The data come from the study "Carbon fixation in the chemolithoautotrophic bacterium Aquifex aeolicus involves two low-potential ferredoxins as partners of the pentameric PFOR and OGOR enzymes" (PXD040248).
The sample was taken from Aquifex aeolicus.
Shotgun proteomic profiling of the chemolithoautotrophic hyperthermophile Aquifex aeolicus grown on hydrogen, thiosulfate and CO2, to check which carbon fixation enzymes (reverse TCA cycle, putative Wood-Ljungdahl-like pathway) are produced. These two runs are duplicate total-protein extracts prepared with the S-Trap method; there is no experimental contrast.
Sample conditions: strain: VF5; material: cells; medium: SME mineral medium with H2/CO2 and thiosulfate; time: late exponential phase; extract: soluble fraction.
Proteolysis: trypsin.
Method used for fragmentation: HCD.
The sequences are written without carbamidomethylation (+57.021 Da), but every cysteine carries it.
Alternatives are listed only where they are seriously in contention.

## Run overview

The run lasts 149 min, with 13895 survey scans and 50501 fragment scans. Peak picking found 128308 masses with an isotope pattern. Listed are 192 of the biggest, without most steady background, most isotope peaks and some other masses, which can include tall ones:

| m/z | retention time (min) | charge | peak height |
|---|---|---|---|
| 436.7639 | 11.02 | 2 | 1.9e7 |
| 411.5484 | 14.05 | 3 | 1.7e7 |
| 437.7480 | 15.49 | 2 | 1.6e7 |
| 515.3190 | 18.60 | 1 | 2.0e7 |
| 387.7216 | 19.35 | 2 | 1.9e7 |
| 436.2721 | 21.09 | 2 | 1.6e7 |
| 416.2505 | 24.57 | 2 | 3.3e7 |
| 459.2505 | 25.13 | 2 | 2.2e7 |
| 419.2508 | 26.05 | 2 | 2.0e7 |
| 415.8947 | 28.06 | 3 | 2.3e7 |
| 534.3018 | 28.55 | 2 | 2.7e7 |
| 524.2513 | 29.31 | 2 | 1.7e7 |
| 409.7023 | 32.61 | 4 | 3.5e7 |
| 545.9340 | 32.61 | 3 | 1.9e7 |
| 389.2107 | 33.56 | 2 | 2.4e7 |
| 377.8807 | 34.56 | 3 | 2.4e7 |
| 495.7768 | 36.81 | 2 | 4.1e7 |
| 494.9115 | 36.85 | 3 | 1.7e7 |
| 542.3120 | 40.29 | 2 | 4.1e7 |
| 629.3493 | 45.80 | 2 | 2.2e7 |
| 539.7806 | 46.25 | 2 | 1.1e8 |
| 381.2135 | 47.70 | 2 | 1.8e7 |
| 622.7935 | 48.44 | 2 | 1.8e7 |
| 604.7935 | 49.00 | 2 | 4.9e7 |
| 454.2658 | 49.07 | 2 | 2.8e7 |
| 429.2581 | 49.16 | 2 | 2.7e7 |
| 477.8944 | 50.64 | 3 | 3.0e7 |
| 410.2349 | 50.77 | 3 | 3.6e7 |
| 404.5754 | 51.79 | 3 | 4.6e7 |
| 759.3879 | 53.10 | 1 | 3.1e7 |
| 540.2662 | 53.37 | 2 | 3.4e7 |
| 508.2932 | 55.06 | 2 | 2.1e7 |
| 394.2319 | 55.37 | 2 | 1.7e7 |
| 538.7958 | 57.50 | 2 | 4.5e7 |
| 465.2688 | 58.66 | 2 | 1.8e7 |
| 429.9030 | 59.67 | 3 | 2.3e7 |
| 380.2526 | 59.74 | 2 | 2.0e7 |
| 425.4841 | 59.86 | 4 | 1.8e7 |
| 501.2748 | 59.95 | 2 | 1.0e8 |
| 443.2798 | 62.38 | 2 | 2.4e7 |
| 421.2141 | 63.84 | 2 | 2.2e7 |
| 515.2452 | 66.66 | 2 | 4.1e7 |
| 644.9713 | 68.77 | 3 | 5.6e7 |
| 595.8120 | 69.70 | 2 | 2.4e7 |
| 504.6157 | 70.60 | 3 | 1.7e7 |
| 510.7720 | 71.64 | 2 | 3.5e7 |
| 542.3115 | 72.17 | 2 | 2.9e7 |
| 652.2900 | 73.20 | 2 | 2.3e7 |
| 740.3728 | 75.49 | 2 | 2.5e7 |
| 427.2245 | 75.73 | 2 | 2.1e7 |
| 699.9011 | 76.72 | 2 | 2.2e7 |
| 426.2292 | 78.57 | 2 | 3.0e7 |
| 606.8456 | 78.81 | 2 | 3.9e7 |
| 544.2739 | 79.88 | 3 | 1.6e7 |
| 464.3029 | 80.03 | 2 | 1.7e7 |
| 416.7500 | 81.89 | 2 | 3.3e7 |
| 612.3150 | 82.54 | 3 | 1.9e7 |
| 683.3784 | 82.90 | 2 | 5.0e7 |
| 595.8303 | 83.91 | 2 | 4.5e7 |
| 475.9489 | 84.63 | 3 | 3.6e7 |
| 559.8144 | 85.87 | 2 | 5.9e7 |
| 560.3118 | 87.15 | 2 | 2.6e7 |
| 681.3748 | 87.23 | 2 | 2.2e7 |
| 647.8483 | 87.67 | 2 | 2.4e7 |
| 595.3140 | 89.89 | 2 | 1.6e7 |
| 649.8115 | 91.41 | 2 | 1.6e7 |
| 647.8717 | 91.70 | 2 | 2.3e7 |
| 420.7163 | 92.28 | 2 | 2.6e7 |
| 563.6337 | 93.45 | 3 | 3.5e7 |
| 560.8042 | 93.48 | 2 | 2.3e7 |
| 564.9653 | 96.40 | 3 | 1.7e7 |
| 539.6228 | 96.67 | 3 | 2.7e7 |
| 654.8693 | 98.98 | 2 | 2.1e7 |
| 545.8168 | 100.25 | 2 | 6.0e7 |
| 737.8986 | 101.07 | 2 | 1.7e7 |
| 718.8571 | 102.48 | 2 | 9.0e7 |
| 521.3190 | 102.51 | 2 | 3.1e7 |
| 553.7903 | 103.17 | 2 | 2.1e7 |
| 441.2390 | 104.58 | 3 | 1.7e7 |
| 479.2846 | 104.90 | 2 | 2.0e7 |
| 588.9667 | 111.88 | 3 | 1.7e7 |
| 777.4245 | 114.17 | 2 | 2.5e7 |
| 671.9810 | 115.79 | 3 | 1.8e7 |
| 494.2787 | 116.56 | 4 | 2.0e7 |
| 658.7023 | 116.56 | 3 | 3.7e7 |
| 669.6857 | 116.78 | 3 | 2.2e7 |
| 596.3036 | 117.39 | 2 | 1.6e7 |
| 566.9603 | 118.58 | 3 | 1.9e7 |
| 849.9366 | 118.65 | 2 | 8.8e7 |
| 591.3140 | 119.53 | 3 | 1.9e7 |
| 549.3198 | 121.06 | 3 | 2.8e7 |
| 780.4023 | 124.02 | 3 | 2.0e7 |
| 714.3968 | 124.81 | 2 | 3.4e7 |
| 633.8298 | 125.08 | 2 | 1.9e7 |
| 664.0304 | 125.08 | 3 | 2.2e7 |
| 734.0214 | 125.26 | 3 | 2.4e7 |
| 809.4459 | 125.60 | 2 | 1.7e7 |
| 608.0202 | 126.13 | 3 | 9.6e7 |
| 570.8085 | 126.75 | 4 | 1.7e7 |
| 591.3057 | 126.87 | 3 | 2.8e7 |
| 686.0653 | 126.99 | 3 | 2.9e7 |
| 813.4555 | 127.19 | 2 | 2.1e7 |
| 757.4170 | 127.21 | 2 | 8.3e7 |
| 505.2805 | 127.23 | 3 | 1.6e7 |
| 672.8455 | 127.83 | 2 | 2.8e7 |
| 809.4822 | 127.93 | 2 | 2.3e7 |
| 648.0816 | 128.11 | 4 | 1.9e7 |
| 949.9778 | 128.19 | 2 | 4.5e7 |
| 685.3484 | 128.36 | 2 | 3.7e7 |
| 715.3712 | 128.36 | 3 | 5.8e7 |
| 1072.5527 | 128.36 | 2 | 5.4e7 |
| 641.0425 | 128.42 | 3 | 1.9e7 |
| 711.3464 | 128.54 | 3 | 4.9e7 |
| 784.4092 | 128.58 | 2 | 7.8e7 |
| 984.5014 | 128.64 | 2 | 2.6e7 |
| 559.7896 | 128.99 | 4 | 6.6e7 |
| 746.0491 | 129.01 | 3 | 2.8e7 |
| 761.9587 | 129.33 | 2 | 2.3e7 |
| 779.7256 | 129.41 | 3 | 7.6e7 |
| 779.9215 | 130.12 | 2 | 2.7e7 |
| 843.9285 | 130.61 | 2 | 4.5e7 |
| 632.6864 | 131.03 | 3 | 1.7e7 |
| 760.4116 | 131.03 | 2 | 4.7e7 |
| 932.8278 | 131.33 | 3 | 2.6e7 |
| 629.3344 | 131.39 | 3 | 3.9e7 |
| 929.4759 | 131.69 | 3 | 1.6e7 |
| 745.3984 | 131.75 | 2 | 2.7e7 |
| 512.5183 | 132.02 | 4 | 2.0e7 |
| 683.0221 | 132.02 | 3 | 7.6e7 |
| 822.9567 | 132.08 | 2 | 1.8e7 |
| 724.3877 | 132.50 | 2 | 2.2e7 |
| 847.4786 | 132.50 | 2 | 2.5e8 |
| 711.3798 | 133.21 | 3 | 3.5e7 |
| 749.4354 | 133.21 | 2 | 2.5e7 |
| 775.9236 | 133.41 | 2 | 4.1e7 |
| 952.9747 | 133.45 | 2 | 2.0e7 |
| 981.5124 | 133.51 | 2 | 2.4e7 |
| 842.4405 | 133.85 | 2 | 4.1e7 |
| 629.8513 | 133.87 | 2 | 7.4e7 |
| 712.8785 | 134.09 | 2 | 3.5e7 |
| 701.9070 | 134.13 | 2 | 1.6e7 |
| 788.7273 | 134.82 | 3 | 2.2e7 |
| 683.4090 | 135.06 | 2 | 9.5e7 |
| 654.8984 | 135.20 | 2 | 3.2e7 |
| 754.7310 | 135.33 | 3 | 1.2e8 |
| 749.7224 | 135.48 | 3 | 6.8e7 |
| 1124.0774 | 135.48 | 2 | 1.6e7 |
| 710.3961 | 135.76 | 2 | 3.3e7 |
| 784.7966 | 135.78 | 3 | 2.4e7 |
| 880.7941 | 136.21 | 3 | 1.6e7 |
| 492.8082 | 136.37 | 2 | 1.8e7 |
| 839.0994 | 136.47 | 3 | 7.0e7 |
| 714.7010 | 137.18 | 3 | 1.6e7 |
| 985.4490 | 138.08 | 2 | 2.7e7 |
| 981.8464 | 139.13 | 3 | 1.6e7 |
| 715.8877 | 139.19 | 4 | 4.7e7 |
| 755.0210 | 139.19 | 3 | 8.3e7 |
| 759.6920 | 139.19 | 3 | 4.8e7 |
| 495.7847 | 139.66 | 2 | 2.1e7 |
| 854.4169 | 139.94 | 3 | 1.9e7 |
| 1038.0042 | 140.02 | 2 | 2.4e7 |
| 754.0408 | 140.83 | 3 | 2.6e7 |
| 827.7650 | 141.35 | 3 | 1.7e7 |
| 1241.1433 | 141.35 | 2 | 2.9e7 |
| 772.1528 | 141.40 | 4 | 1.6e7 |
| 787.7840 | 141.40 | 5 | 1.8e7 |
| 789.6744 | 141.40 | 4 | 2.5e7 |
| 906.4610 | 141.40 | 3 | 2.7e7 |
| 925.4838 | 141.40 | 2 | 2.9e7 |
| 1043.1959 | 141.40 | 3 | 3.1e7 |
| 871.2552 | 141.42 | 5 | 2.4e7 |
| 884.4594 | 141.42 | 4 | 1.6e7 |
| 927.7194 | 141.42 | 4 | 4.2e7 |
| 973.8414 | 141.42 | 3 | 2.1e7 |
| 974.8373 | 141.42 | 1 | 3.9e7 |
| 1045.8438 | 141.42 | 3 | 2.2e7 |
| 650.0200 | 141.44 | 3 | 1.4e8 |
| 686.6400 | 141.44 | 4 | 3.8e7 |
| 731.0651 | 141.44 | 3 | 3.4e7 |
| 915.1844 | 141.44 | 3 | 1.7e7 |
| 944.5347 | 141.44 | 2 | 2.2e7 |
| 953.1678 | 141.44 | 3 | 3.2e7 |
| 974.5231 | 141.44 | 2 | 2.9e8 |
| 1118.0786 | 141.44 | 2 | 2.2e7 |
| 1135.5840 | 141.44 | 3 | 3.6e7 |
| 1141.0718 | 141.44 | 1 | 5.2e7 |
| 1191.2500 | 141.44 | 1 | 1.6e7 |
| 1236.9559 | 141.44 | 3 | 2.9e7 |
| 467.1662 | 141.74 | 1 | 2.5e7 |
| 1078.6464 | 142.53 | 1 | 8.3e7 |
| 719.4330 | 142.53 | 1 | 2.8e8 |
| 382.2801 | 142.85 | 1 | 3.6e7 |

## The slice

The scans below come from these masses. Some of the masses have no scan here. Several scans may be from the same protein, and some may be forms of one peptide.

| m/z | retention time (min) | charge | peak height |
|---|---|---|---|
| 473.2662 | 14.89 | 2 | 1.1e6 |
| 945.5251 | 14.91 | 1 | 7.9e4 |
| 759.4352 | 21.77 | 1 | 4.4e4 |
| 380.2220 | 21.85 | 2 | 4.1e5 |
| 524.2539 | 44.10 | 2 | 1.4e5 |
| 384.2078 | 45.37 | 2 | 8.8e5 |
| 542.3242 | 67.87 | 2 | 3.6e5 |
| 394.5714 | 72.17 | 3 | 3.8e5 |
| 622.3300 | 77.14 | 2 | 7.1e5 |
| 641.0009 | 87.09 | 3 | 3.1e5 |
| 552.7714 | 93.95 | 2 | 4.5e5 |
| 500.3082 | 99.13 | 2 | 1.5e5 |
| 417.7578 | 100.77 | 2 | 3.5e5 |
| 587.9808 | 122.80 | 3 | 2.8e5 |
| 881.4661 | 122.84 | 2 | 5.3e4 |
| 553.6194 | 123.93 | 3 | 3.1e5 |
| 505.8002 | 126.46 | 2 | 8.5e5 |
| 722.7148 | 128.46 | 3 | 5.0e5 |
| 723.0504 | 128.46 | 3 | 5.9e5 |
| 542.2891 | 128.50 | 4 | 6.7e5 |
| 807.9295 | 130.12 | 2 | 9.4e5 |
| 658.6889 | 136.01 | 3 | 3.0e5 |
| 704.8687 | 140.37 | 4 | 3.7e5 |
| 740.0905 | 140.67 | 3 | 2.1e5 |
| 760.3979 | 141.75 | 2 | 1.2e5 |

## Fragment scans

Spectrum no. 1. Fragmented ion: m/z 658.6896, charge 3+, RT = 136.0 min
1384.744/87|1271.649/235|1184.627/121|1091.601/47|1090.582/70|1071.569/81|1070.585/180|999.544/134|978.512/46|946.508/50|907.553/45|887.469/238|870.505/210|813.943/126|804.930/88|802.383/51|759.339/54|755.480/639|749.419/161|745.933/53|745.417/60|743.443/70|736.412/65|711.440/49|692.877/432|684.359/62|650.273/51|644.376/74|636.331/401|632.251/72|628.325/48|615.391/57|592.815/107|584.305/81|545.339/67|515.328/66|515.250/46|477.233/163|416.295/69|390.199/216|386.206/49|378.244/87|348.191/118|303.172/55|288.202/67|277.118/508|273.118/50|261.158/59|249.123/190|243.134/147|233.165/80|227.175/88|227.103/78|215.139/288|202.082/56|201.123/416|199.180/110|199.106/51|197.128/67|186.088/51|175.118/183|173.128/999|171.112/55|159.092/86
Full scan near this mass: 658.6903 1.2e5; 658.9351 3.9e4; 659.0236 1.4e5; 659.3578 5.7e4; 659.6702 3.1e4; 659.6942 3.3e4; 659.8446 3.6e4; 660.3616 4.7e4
First choice: SLFEILSNAEDPIEKLR, firm, 99%
Assigned peaks: y1 = 175.118, y2 = 288.202, y3 = 416.295, y4 = 545.339, y6 = 755.480, y6++ = 378.244, y7 = 870.505, y8 = 999.544, y9 = 1070.585, y10 = 1184.627, y10++ = 592.815, y11 = 1271.649, y11++ = 636.331, y12 = 1384.744, y12++ = 692.877, y13++ = 749.419, y14++ = 813.943, y15++ = 887.469, b2 = 201.123, b3 = 348.191, b4 = 477.233, y10-NH3++ = 584.305, y12-NH3++ = 684.359, y14-H2O++ = 804.930, a2 = 173.128, internal NA = 186.088, internal IL-CO = 199.180, internal SN = 202.082, internal EI-CO = 215.139, internal IL = 227.175, internal LF-CO = 233.165, internal EI = 243.134, internal FE-CO = 249.123, internal LF = 261.158, internal SNA = 273.118, internal FE = 277.118, internal LFE = 390.199

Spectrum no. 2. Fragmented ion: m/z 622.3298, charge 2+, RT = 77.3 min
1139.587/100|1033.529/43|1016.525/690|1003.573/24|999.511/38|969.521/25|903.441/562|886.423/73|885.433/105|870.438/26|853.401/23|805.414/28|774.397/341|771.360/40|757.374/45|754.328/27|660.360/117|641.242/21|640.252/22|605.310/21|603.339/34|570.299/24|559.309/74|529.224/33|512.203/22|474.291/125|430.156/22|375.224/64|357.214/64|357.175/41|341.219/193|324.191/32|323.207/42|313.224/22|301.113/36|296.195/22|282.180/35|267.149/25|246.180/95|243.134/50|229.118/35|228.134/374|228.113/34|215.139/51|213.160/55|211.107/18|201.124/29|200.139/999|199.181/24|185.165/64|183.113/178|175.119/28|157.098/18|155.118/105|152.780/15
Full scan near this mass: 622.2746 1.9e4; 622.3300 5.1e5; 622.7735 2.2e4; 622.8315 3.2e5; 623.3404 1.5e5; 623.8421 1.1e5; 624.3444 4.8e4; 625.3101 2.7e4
First choice: NLLENGEVEVK, firm, 99%
Assigned peaks: y2 = 246.180, y3 = 375.224, y4 = 474.291, y5 = 603.339, y6 = 660.360, y7 = 774.397, y8 = 903.441, y9 = 1016.525, b2 = 228.134, b3 = 341.219, y3-H2O = 357.214, y7-NH3 = 757.374, y8-H2O = 885.433, y8-NH3 = 886.423, y9-NH3 = 999.511, b2-NH3 = 211.107, b3-H2O = 323.207, b3-NH3 = 324.191, a2 = 200.139, a3 = 313.224, internal EV-CO = 201.124, internal LE-CO = 215.139, internal EV = 229.118, internal LE = 243.134, internal ENG = 301.113, internal LEN = 357.175, internal ENGE = 430.156

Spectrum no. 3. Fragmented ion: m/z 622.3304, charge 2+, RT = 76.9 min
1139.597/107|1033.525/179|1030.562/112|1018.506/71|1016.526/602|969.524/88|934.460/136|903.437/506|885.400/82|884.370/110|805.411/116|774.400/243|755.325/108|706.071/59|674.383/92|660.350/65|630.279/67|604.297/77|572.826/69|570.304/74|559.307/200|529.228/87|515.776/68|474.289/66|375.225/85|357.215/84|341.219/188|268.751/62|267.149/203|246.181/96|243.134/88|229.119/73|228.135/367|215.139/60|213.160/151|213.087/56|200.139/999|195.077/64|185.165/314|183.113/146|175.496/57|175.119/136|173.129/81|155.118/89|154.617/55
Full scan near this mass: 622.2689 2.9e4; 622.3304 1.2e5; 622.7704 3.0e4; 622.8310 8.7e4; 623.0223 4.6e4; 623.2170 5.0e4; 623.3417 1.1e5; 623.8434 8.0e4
The same precursor as scan 2 and at about the same time. Shared peaks include that scan's b3, y2, y3, y4, y6, y7, y8 and y9.
First choice: NLLENGEVEVK, firm, 99%
Assigned peaks: y2 = 246.181, y3 = 375.225, y4 = 474.289, y6 = 660.350, y7 = 774.400, y8 = 903.437, y9 = 1016.526, b2 = 228.135, b3 = 341.219, y3-H2O = 357.215, a2 = 200.139, internal LE-CO = 215.139, internal EV = 229.119, internal LE = 243.134

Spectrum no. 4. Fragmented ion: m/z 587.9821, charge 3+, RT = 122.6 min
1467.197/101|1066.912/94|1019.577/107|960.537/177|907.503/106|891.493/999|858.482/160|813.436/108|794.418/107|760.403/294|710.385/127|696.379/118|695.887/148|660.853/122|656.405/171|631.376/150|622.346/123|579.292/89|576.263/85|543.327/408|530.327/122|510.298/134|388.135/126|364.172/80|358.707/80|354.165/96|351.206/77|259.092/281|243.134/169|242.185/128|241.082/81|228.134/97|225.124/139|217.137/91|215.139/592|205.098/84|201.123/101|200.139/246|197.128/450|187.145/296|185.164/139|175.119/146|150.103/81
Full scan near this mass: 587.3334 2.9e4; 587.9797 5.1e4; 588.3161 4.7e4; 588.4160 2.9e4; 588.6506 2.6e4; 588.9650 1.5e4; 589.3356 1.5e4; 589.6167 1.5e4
First choice: EIEEELKPYTEILR, firm, 99%
Assigned peaks: y1 = 175.119, y4 = 530.327, y5 = 631.376, y7 = 891.493, y8 = 1019.577, y8++ = 510.298, y11++ = 695.887, y12++ = 760.403, b2 = 243.134, b13++ = 794.418, b2-H2O = 225.124, b3-H2O = 354.165, a2 = 215.139, internal EE-H2O = 241.082, internal LK = 242.185, internal EE = 259.092, internal EEE = 388.135

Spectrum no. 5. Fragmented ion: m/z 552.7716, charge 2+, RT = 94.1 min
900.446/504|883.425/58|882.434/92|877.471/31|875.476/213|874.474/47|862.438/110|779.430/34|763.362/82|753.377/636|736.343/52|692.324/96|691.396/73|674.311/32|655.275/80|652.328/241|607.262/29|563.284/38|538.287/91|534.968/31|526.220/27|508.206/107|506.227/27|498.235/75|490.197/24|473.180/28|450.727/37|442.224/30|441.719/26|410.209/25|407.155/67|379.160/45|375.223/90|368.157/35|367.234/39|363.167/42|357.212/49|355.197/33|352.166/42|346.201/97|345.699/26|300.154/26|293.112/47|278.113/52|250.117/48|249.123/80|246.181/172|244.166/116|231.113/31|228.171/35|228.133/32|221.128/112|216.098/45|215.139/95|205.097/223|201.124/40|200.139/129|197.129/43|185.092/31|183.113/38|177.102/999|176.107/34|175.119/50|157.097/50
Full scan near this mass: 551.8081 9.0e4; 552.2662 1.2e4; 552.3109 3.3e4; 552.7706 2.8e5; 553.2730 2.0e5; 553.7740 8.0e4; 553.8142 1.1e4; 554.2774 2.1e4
First choice: GFFTNYEVK, firm, 99%
Assigned peaks: y2 = 246.181, y3 = 375.223, y4 = 538.287, y5 = 652.328, y6 = 753.377, y7 = 900.446, y7++ = 450.727, b2 = 205.097, b3 = 352.166, y2-H2O = 228.171, y3-H2O = 357.212, y7-H2O = 882.434, y7-NH3 = 883.425, y7-H2O++ = 441.719, a2 = 177.102, internal TN = 216.098, internal FT-CO = 221.128, internal FT-H2O = 231.113, internal FT = 249.123, internal NY-CO = 250.117, internal NY = 278.113, internal YE = 293.112, internal FTN = 363.167, internal TNY = 379.160, internal NYE = 407.155, internal NYEV = 506.227, internal TNYE = 508.206, y7-H2O++ 13C = 442.224

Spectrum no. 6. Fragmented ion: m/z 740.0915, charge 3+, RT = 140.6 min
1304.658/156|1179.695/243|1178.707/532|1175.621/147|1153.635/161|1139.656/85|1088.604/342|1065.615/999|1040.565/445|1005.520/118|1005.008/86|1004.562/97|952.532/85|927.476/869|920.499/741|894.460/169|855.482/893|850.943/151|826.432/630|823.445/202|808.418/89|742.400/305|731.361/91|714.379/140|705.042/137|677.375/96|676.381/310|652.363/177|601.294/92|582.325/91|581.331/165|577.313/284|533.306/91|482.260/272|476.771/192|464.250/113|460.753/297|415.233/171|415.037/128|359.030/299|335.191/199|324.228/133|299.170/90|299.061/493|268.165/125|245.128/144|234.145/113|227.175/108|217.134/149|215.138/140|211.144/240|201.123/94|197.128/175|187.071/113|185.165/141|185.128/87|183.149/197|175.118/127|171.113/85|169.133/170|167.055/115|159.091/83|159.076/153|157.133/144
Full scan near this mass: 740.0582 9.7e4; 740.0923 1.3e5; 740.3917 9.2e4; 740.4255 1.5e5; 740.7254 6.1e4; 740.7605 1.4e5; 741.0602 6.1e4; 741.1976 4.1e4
First choice: KEIEEILPLIITSSAVFTSK, firm, 99%
Assigned peaks: y2 = 234.145, y3 = 335.191, y4 = 482.260, y5 = 581.331, y6 = 652.363, y8 = 826.432, y9 = 927.476, y9++ = 464.250, y10 = 1040.565, y11 = 1153.635, b6 = 742.400, b7 = 855.482, b8 = 952.532, b8++ = 476.771, b9 = 1065.615, b9++ = 533.306, b10 = 1178.707, y8-H2O = 808.418, internal SA = 159.076, internal AV = 171.113, internal LP-CO = 183.149, internal IT-H2O = 197.128, internal LP = 211.144, internal IT = 215.138, internal IL = 227.175, internal ILP = 324.228
Likely also present: GEPVAFITVESPAPFVTMGLR, charge 3, m/z 740.06; its peaks: y1 = 175.118, b2 = 187.071, y5 = 577.313, b6 = 601.294, y6 = 676.381, b7 = 714.379, y7 = 823.445, y8 = 920.499, y11 = 1175.621

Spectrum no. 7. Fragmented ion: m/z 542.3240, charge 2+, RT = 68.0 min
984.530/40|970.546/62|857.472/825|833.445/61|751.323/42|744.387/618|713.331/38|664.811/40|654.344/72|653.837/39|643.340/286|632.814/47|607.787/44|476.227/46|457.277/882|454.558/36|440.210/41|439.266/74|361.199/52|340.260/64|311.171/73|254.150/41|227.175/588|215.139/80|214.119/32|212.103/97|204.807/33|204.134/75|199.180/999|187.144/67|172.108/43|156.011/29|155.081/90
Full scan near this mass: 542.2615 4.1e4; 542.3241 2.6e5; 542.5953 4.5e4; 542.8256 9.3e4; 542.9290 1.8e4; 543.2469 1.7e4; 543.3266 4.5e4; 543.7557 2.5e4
First choice: IIITGEPGVGK, firm, 99%
Assigned peaks: y2 = 204.134, y5 = 457.277, y7 = 643.340, y8 = 744.387, y9 = 857.472, b2 = 227.175, b3 = 340.260, a2 = 199.180, internal PG = 155.081, internal IT-CO = 187.144, internal GVG = 214.119, internal IT = 215.139, internal PGV = 254.150, internal PGVG = 311.171

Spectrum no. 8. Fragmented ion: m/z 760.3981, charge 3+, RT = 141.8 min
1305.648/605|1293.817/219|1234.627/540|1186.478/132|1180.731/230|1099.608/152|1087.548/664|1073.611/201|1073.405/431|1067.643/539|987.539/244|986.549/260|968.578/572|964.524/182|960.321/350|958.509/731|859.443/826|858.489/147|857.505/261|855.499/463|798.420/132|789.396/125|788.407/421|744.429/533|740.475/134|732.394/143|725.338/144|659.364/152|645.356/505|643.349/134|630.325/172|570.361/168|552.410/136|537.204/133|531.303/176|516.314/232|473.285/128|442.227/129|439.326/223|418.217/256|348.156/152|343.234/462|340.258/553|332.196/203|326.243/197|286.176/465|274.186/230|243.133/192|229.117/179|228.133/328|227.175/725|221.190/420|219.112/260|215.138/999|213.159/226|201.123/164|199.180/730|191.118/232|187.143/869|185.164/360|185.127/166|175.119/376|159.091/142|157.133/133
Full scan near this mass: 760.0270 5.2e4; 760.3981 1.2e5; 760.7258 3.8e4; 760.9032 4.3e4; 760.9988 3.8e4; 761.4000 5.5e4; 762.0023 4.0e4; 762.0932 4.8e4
First choice: unknown
Seems to contain ions of: TLAFEVAEQLGWR, charge 2, m/z 760.40; its peaks: y1 = 175.119, b2 = 215.138, b3 = 286.176, y3 = 418.217, y4 = 531.303, y5 = 659.364, b7 = 732.394, y6 = 788.407, y7 = 859.443, y8 = 958.509, y9 = 1087.548, y10 = 1234.627

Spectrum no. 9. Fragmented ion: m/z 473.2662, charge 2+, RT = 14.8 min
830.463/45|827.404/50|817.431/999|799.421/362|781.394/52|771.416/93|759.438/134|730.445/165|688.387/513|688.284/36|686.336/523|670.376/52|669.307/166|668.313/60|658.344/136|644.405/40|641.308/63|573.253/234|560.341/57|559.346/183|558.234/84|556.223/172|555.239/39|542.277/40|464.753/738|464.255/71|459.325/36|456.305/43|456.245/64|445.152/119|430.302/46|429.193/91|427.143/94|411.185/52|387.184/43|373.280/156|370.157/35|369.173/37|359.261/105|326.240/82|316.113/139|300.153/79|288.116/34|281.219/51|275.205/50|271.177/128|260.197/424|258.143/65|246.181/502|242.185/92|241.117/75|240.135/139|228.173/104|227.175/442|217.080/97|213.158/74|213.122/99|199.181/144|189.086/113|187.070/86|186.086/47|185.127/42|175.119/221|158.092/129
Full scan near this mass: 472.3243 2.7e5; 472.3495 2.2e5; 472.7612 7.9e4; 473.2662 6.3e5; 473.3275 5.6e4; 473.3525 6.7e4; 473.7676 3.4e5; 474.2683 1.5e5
First choice: KEEGEILK, firm, 99%
Assigned peaks: y2 = 260.197, y3 = 373.280, y5 = 559.346, y6 = 688.387, y7 = 817.431, b2 = 258.143, b3 = 387.184, b5 = 573.253, b6 = 686.336, b7 = 799.421, y2-H2O = 242.185, y6-H2O = 670.376, b2-H2O = 240.135, b2-NH3 = 241.117, b3-H2O = 369.173, b3-NH3 = 370.157, b5-H2O = 555.239, b5-NH3 = 556.223, b6-NH3 = 669.307, a6 = 658.344, prec-NH3++ = 464.753, internal EG = 187.070, internal IL-CO = 199.181, internal IL = 227.175, internal GEI = 300.153, internal EEG = 316.113

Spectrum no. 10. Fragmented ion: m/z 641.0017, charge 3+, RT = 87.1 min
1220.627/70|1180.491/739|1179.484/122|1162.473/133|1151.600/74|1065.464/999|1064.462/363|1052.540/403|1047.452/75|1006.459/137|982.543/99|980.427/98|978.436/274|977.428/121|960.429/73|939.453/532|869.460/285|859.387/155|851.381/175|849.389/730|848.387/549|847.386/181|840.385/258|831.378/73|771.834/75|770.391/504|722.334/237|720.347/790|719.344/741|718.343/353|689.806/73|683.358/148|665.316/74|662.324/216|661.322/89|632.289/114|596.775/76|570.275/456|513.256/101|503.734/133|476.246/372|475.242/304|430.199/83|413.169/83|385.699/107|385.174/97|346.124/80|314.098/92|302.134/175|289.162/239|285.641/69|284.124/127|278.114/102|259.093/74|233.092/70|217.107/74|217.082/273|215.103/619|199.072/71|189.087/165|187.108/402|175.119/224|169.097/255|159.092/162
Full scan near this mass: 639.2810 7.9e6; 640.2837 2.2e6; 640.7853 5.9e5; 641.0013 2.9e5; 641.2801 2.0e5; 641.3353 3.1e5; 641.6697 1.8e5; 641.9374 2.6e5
First choice: not identified

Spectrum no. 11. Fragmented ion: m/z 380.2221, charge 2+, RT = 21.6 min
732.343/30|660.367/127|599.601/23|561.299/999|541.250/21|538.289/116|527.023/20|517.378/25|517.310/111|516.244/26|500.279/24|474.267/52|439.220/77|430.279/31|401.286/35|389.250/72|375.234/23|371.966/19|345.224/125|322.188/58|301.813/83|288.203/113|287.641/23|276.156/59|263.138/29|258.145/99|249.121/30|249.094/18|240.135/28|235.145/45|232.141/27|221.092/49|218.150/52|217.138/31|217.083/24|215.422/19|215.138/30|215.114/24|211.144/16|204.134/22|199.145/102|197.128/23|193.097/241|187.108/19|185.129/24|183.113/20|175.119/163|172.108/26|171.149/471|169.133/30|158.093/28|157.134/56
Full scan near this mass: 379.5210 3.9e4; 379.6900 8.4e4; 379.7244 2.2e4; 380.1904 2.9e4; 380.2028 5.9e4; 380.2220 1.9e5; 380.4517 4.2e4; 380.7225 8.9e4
First choice: VVSEIGR, firm, 99%
Assigned peaks: y1 = 175.119, y2 = 232.141, y3 = 345.224, y4 = 474.267, y5 = 561.299, y6 = 660.367, b2 = 199.145, y1-NH3 = 158.093, y2-NH3 = 215.114, a2 = 171.149, internal VS = 187.108, internal SE = 217.083

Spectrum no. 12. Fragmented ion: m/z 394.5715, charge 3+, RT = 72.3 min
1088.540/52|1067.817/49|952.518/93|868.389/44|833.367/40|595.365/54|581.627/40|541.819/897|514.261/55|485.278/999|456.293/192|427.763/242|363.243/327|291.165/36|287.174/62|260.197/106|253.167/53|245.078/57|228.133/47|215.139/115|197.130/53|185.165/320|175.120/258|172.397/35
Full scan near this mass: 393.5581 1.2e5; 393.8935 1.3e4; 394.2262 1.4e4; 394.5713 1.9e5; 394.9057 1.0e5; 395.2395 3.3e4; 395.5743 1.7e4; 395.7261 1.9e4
First choice: VLDEIRPALR, firm, 99%
Assigned peaks: y1 = 175.120, y4 = 456.293, y6++ = 363.243, y7++ = 427.763, y8++ = 485.278, y9++ = 541.819, y5-NH3 = 595.365, y8-NH3 = 952.518, a2 = 185.165, internal DE = 245.078, internal DEIR = 514.261

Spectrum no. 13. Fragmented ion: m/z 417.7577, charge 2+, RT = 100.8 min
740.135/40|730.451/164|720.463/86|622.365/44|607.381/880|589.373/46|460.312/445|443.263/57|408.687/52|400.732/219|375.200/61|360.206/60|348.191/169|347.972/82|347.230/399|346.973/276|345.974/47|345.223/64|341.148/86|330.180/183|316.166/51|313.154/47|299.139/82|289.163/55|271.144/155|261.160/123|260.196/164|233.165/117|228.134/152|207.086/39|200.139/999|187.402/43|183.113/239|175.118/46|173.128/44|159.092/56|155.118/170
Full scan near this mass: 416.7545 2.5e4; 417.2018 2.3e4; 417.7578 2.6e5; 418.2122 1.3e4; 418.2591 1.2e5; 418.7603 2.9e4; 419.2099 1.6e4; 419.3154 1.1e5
First choice: NLFLSLK, firm, 99%
Assigned peaks: y2 = 260.196, y3 = 347.230, y4 = 460.312, y5 = 607.381, y6 = 720.463, b2 = 228.134, b3 = 375.200, y5-H2O = 589.373, a2 = 200.139, internal LF-CO = 233.165, internal LF = 261.160, internal FLS-H2O = 330.180, internal FLS = 348.191

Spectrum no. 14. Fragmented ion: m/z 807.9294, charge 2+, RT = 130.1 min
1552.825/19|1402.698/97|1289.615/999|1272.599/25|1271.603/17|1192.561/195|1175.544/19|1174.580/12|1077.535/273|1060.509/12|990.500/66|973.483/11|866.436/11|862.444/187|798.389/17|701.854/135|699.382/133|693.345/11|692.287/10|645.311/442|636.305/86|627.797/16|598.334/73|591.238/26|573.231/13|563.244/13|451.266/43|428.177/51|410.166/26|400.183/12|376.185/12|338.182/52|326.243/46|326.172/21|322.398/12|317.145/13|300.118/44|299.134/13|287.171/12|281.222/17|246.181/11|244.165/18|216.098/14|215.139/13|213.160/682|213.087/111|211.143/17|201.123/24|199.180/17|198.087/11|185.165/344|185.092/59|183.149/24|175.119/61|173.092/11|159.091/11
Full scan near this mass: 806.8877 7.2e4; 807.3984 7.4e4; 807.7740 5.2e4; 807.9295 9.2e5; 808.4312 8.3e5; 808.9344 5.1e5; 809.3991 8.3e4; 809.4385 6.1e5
First choice: VLLPDSQYTFLYR, firm, 99%
Assigned peaks: y1 = 175.119, y2 = 338.182, y3 = 451.266, y4 = 598.334, y5 = 699.382, y6 = 862.444, y7 = 990.500, y8 = 1077.535, y9 = 1192.561, y10 = 1289.615, y10++ = 645.311, y11 = 1402.698, y11++ = 701.854, b2 = 213.160, b3 = 326.243, y7-NH3 = 973.483, y8-NH3 = 1060.509, y9-NH3 = 1175.544, y10-H2O = 1271.603, y10-NH3 = 1272.599, y10-H2O++ = 636.305, y11-NH3++ = 693.345, a2 = 185.165, internal LP-CO = 183.149, internal PD-CO = 185.092, internal SQ-H2O = 198.087, internal LP = 211.143, internal PD = 213.087, internal SQ = 216.098, internal PDS = 300.118, internal LPD = 326.172, internal PDSQ = 428.177, internal PDSQY = 591.238, internal PDSQYT = 692.287

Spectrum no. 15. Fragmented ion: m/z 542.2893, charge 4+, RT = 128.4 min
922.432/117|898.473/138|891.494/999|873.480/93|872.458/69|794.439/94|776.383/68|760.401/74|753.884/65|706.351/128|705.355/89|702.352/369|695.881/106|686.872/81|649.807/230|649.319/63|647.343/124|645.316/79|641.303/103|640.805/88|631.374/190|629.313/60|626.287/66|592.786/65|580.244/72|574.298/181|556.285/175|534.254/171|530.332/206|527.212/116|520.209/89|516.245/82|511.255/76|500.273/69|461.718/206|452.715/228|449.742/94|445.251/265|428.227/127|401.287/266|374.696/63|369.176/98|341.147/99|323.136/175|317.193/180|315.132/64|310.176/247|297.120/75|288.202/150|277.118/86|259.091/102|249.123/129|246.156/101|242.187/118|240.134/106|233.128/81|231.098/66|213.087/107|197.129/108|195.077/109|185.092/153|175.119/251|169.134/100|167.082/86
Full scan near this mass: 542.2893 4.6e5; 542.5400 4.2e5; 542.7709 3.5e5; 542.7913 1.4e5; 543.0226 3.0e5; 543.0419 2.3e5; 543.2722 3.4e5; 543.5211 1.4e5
Against scan 4, this peptide measures about 404.20 Da heavier. Recurring here: scan 4's y1, y4, y5, y7, y11++ and y12++. Shifted by that mass: scan 4's b2 to 647.343 (b5 here).
First choice: FEKEIEEELKPYTEILR, firm, 99%
Assigned peaks: y1 = 175.119, y2 = 288.202, y3 = 401.287, y4 = 530.332, y5 = 631.374, y6 = 794.439, y7 = 891.494, y11++ = 695.881, y12++ = 760.401, b2 = 277.118, b4 = 534.254, b5 = 647.343, b6 = 776.383, y7-H2O = 873.480, y11-H2O++ = 686.872, y14-H2O++ = 872.458, b4-H2O = 516.245, b10-H2O++ = 629.313, a2 = 249.123, internal EKEI = 500.273

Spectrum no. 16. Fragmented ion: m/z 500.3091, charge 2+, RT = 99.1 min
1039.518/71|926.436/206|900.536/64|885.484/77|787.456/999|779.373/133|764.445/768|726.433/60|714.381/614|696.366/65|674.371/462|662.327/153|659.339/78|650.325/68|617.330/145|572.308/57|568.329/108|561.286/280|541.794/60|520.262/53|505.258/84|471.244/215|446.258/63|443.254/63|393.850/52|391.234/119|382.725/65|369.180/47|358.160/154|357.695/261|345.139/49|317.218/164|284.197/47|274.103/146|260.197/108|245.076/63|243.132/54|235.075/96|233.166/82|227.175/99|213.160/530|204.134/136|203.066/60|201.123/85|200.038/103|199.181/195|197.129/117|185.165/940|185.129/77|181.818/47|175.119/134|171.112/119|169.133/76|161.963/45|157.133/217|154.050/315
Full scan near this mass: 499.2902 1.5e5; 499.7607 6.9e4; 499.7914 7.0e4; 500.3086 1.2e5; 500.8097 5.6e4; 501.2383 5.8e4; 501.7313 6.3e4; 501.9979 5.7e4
First choice: VIIIDEIGK, firm, 99%
Assigned peaks: y2 = 204.134, y3 = 317.218, y4 = 446.258, y5 = 561.286, y6 = 674.371, y7 = 787.456, y8 = 900.536, b2 = 213.160, a2 = 185.165, internal IDE = 358.160, internal IIDE = 471.244

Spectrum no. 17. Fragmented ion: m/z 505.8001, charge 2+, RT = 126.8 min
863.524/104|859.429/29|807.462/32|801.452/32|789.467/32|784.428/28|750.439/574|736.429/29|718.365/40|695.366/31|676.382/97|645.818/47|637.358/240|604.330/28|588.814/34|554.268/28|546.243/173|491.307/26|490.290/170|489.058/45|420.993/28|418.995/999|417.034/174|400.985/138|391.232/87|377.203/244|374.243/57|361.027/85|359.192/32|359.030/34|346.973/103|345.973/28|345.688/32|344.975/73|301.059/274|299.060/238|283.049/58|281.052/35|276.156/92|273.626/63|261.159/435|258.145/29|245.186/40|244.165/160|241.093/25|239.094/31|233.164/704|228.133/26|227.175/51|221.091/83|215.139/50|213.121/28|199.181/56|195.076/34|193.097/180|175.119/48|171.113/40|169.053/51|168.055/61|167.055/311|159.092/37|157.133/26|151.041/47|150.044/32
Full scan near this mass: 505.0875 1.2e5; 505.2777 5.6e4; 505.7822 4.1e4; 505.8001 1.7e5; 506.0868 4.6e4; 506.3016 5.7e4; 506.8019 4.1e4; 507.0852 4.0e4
First choice: FLLFITEK, firm, 99%
Assigned peaks: y2 = 276.156, y3 = 377.203, y4 = 490.290, y5 = 637.358, y6 = 750.439, y7 = 863.524, b2 = 261.159, b3 = 374.243, y2-H2O = 258.145, y3-H2O = 359.192, a2 = 233.164

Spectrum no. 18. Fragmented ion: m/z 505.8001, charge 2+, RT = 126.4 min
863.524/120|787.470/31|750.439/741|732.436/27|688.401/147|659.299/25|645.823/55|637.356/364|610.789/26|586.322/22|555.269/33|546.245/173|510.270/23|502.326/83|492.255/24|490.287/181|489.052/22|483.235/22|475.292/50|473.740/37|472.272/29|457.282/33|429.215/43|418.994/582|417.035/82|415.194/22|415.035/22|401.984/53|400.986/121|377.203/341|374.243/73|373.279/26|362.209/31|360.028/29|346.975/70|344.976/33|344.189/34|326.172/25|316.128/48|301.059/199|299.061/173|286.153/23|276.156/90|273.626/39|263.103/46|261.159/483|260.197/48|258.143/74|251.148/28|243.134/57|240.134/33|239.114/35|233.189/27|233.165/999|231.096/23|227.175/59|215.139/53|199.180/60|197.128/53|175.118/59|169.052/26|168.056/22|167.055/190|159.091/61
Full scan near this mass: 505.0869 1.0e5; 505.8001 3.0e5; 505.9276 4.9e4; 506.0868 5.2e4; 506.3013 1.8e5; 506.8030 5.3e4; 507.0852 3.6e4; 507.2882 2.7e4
The same precursor as scan 17 and at about the same time. The peaks in common include scan 17's b2, b3, y2, y3, y4, y5, y6 and y7.
First choice: FLLFITEK, firm, 99%
Assigned peaks: y2 = 276.156, y3 = 377.203, y4 = 490.287, y5 = 637.356, y6 = 750.439, y7 = 863.524, b2 = 261.159, b3 = 374.243, y2-H2O = 258.143, y4-H2O = 472.272, y6-H2O = 732.436, a2 = 233.165, internal IT-H2O = 197.128, internal LL-CO = 199.180, internal IT = 215.139, internal LL = 227.175, internal TE = 231.096, internal FIT = 362.209, internal LFIT = 475.292

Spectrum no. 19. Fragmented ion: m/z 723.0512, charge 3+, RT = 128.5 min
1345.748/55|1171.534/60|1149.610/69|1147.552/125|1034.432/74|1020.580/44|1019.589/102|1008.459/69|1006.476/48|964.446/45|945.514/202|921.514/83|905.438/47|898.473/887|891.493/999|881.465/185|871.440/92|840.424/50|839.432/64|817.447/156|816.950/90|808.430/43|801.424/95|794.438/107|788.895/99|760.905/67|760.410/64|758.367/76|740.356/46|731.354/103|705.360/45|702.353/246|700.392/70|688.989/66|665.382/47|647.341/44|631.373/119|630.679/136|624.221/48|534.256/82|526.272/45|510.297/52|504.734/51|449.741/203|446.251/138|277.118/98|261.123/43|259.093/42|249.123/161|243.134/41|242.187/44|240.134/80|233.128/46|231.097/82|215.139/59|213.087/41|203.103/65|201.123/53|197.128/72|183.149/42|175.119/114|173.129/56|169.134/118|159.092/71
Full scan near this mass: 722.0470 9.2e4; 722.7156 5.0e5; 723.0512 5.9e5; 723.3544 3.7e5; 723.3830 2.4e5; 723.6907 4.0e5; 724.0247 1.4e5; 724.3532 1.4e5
First choice: FEKEIEEELKPYTEILR via the M+1 peak, firm, 99%
Assigned peaks: y1 = 175.119, y5 = 631.373, y6 = 794.438, y7 = 891.493, y7++ = 446.251, y8 = 1019.589, y8++ = 510.297, y12++ = 760.410, y13++ = 816.950, y14++ = 881.465, y15++ = 945.514, y15+++ = 630.679, b2 = 277.118, b4 = 534.256, b5 = 647.341, b9 = 1147.552, y13-NH3++ = 808.430, b6-H2O = 758.367, a2 = 249.123, internal TE-CO = 203.103, internal TE-H2O = 213.087, internal EI-CO = 215.139, internal TE = 231.097, internal PY-CO = 233.128, internal LK = 242.187, internal EI = 243.134, internal EE = 259.093, internal PY = 261.123, y12++ 13C = 760.905, y13++ 13C = 817.447

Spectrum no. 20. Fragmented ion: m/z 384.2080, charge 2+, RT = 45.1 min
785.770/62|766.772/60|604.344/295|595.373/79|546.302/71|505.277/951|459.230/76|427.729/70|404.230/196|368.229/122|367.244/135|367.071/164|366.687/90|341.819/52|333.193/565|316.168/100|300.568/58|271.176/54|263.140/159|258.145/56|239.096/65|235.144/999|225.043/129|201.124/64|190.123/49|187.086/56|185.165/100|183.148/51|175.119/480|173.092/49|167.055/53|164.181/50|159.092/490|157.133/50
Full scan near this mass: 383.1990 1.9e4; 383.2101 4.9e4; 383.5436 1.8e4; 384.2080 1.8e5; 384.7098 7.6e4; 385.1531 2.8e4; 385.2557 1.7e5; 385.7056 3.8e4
First choice: no confident match

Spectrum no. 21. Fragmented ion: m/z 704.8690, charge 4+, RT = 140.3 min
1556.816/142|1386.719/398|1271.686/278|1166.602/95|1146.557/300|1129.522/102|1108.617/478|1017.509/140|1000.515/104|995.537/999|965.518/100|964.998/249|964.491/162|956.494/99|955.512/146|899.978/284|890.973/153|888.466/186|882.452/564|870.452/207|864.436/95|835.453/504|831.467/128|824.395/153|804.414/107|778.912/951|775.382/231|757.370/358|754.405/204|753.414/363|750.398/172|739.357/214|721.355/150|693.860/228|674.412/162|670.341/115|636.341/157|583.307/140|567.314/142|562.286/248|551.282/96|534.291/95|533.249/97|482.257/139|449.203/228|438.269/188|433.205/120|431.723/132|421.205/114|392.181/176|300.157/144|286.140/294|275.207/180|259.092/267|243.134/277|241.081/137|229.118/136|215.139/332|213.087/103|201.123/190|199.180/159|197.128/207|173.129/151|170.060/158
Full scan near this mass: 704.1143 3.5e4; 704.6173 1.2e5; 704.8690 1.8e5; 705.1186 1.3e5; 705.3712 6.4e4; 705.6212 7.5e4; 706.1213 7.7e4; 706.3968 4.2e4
First choice: ELKETSSLEELGLDYILESVEYKK via the M+1 peak, firm, 99%
Assigned peaks: y2 = 275.207, y3 = 438.269, y4 = 567.314, y6 = 753.414, y7 = 882.452, y8 = 995.537, y9 = 1108.617, y10 = 1271.686, y10++ = 636.341, y11 = 1386.719, y11++ = 693.860, y12++ = 750.398, y13 = 1556.816, y13++ = 778.912, y14++ = 835.453, y15++ = 899.978, y16++ = 964.491, b2 = 243.134, b7 = 775.382, b8 = 888.466, b9 = 1017.509, b10 = 1146.557, y7-H2O = 864.436, y15-H2O++ = 890.973, b4-H2O = 482.257, b5-H2O = 583.307, b6-H2O = 670.341, b7-H2O = 757.370, b8-H2O = 870.452, b10-NH3 = 1129.522, a2 = 215.139, internal SL-CO = 173.129, internal SL = 201.123, internal LD = 229.118, internal EE-H2O = 241.081, internal EE = 259.092, internal GLD = 286.140, internal ELG = 300.157, internal LDY = 392.181, internal EYK = 421.205, internal GLDY = 449.203, y16++ 13C = 964.998

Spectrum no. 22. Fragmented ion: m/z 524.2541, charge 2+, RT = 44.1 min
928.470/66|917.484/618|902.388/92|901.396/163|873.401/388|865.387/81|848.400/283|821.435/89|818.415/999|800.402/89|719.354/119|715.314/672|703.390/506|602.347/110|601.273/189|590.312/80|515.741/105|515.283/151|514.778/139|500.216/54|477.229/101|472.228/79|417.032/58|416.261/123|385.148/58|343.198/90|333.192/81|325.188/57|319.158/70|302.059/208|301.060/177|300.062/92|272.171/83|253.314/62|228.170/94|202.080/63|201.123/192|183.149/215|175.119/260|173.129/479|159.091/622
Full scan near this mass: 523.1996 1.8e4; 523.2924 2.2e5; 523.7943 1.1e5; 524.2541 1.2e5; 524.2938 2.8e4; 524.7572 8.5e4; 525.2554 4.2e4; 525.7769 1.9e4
First choice: RWEENWK, tentative, 40%; anything else, tentative, 60%
Assigned peaks: y2 = 333.192, b3 = 472.228, b4 = 601.273, b5 = 715.314, b6 = 901.396, a6 = 873.401, prec-NH3++ = 515.741, immonium W = 159.091
Likely also present: KVDTWIQR, charge 2, m/z 523.29; its peaks: y1 = 175.119, b2 = 228.170, b3 = 343.198, y3 = 416.261, y5 = 703.390, y6 = 818.415, y7 = 917.484

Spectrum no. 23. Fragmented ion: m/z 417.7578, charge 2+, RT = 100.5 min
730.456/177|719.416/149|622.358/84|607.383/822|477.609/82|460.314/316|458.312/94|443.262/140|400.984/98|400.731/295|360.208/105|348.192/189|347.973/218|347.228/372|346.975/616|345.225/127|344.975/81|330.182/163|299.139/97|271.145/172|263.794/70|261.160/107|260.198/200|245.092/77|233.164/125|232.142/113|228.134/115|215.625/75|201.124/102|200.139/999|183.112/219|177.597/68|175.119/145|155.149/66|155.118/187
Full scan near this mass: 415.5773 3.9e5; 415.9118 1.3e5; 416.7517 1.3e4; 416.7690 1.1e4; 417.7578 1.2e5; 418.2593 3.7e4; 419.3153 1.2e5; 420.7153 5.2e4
The same precursor as scan 13 and at about the same time. Recurring here: that scan's b2, y2, y3, y4 and y5.
First choice: NLFLSLK, good, 90%
Assigned peaks: y2 = 260.198, y3 = 347.228, y4 = 460.314, y5 = 607.383, b2 = 228.134, a2 = 200.139, internal FLS-H2O = 330.182, internal FLS = 348.192

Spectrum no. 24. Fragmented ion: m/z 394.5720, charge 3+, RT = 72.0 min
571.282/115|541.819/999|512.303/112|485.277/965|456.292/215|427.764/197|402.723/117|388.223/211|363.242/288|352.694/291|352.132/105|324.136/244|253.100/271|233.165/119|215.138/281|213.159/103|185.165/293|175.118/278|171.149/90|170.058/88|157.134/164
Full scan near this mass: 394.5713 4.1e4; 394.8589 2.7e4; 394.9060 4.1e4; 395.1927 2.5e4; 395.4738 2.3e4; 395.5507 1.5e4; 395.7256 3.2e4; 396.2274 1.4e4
Same precursor as scan 12 and at about the same time. Shared peaks include that scan's y1, y4, y6++, y7++, y8++ and y9++.
First choice: VLDEIRPALR, firm, 99%
Assigned peaks: y1 = 175.118, y4 = 456.292, y6++ = 363.242, y7++ = 427.764, y8++ = 485.277, y9++ = 541.819, b2 = 213.159, a2 = 185.165

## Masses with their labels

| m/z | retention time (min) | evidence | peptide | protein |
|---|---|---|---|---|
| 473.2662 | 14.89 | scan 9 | KEEGEILK | Uncharacterized protein (O67510) |
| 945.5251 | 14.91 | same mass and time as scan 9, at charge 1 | KEEGEILK | Uncharacterized protein (O67510) |
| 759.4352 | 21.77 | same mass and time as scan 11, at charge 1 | VVSEIGR | Uncharacterized protein (O67510) |
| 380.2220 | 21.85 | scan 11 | VVSEIGR | Uncharacterized protein (O67510) |
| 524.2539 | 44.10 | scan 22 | RWEENWK (only a guess) | Uncharacterized protein (O67510), if the peptide is right |
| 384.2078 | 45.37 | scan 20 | unknown | - |
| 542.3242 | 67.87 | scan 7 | IIITGEPGVGK | aq_1292 |
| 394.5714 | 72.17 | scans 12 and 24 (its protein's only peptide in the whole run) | VLDEIRPALR | NifU family protein (A0A7C5L686) (rests on one peptide) |
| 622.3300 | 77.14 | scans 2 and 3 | NLLENGEVEVK | Uncharacterized protein (O67510) |
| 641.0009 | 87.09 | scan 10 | unknown | - |
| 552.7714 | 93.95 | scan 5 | GFFTNYEVK | Uncharacterized protein (O67510) |
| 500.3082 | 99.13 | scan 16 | VIIIDEIGK | aq_1292 |
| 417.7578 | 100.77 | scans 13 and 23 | NLFLSLK | Uncharacterized protein (O67510) |
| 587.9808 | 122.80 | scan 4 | EIEEELKPYTEILR | Uncharacterized protein (O67510) |
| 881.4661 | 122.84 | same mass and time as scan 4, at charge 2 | EIEEELKPYTEILR | Uncharacterized protein (O67510) |
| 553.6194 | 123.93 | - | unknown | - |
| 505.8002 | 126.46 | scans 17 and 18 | FLLFITEK | Uncharacterized protein (O67510) |
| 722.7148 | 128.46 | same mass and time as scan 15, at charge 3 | FEKEIEEELKPYTEILR | Uncharacterized protein (O67510) |
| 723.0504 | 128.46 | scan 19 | FEKEIEEELKPYTEILR via the M+1 peak | Uncharacterized protein (O67510) |
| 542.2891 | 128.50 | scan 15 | FEKEIEEELKPYTEILR | Uncharacterized protein (O67510) |
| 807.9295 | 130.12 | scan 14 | VLLPDSQYTFLYR | Uncharacterized protein (O67510) |
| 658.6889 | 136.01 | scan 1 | SLFEILSNAEDPIEKLR | Uncharacterized protein (O67510) |
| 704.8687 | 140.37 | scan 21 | ELKETSSLEELGLDYILESVEYKK via the M+1 peak | Uncharacterized protein (O67510) |
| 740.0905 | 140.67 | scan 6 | KEIEEILPLIITSSAVFTSK | Uncharacterized protein (O67510) |
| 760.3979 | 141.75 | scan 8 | unknown | - |

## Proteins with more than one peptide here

- Scans 1, 2, 3, 4, 5, 6, 9, 11, 13, 14, 15, 17, 18, 19, 21 and 23: 12 peptides of Uncharacterized protein (aq_1562, O67510). These scans cover residues 33-39, 47-55, 109-128, 136-152, 156-190, 331-343, 404-426 and 429-445 of its 460 residues. Scan 22 may belong here too.
- Scans 7 and 16: 2 peptides of Nucleoside-triphosphatase THEP1 (aq_1292, O67322). These scans cover residues 3-13 and 102-110 of its 178 residues.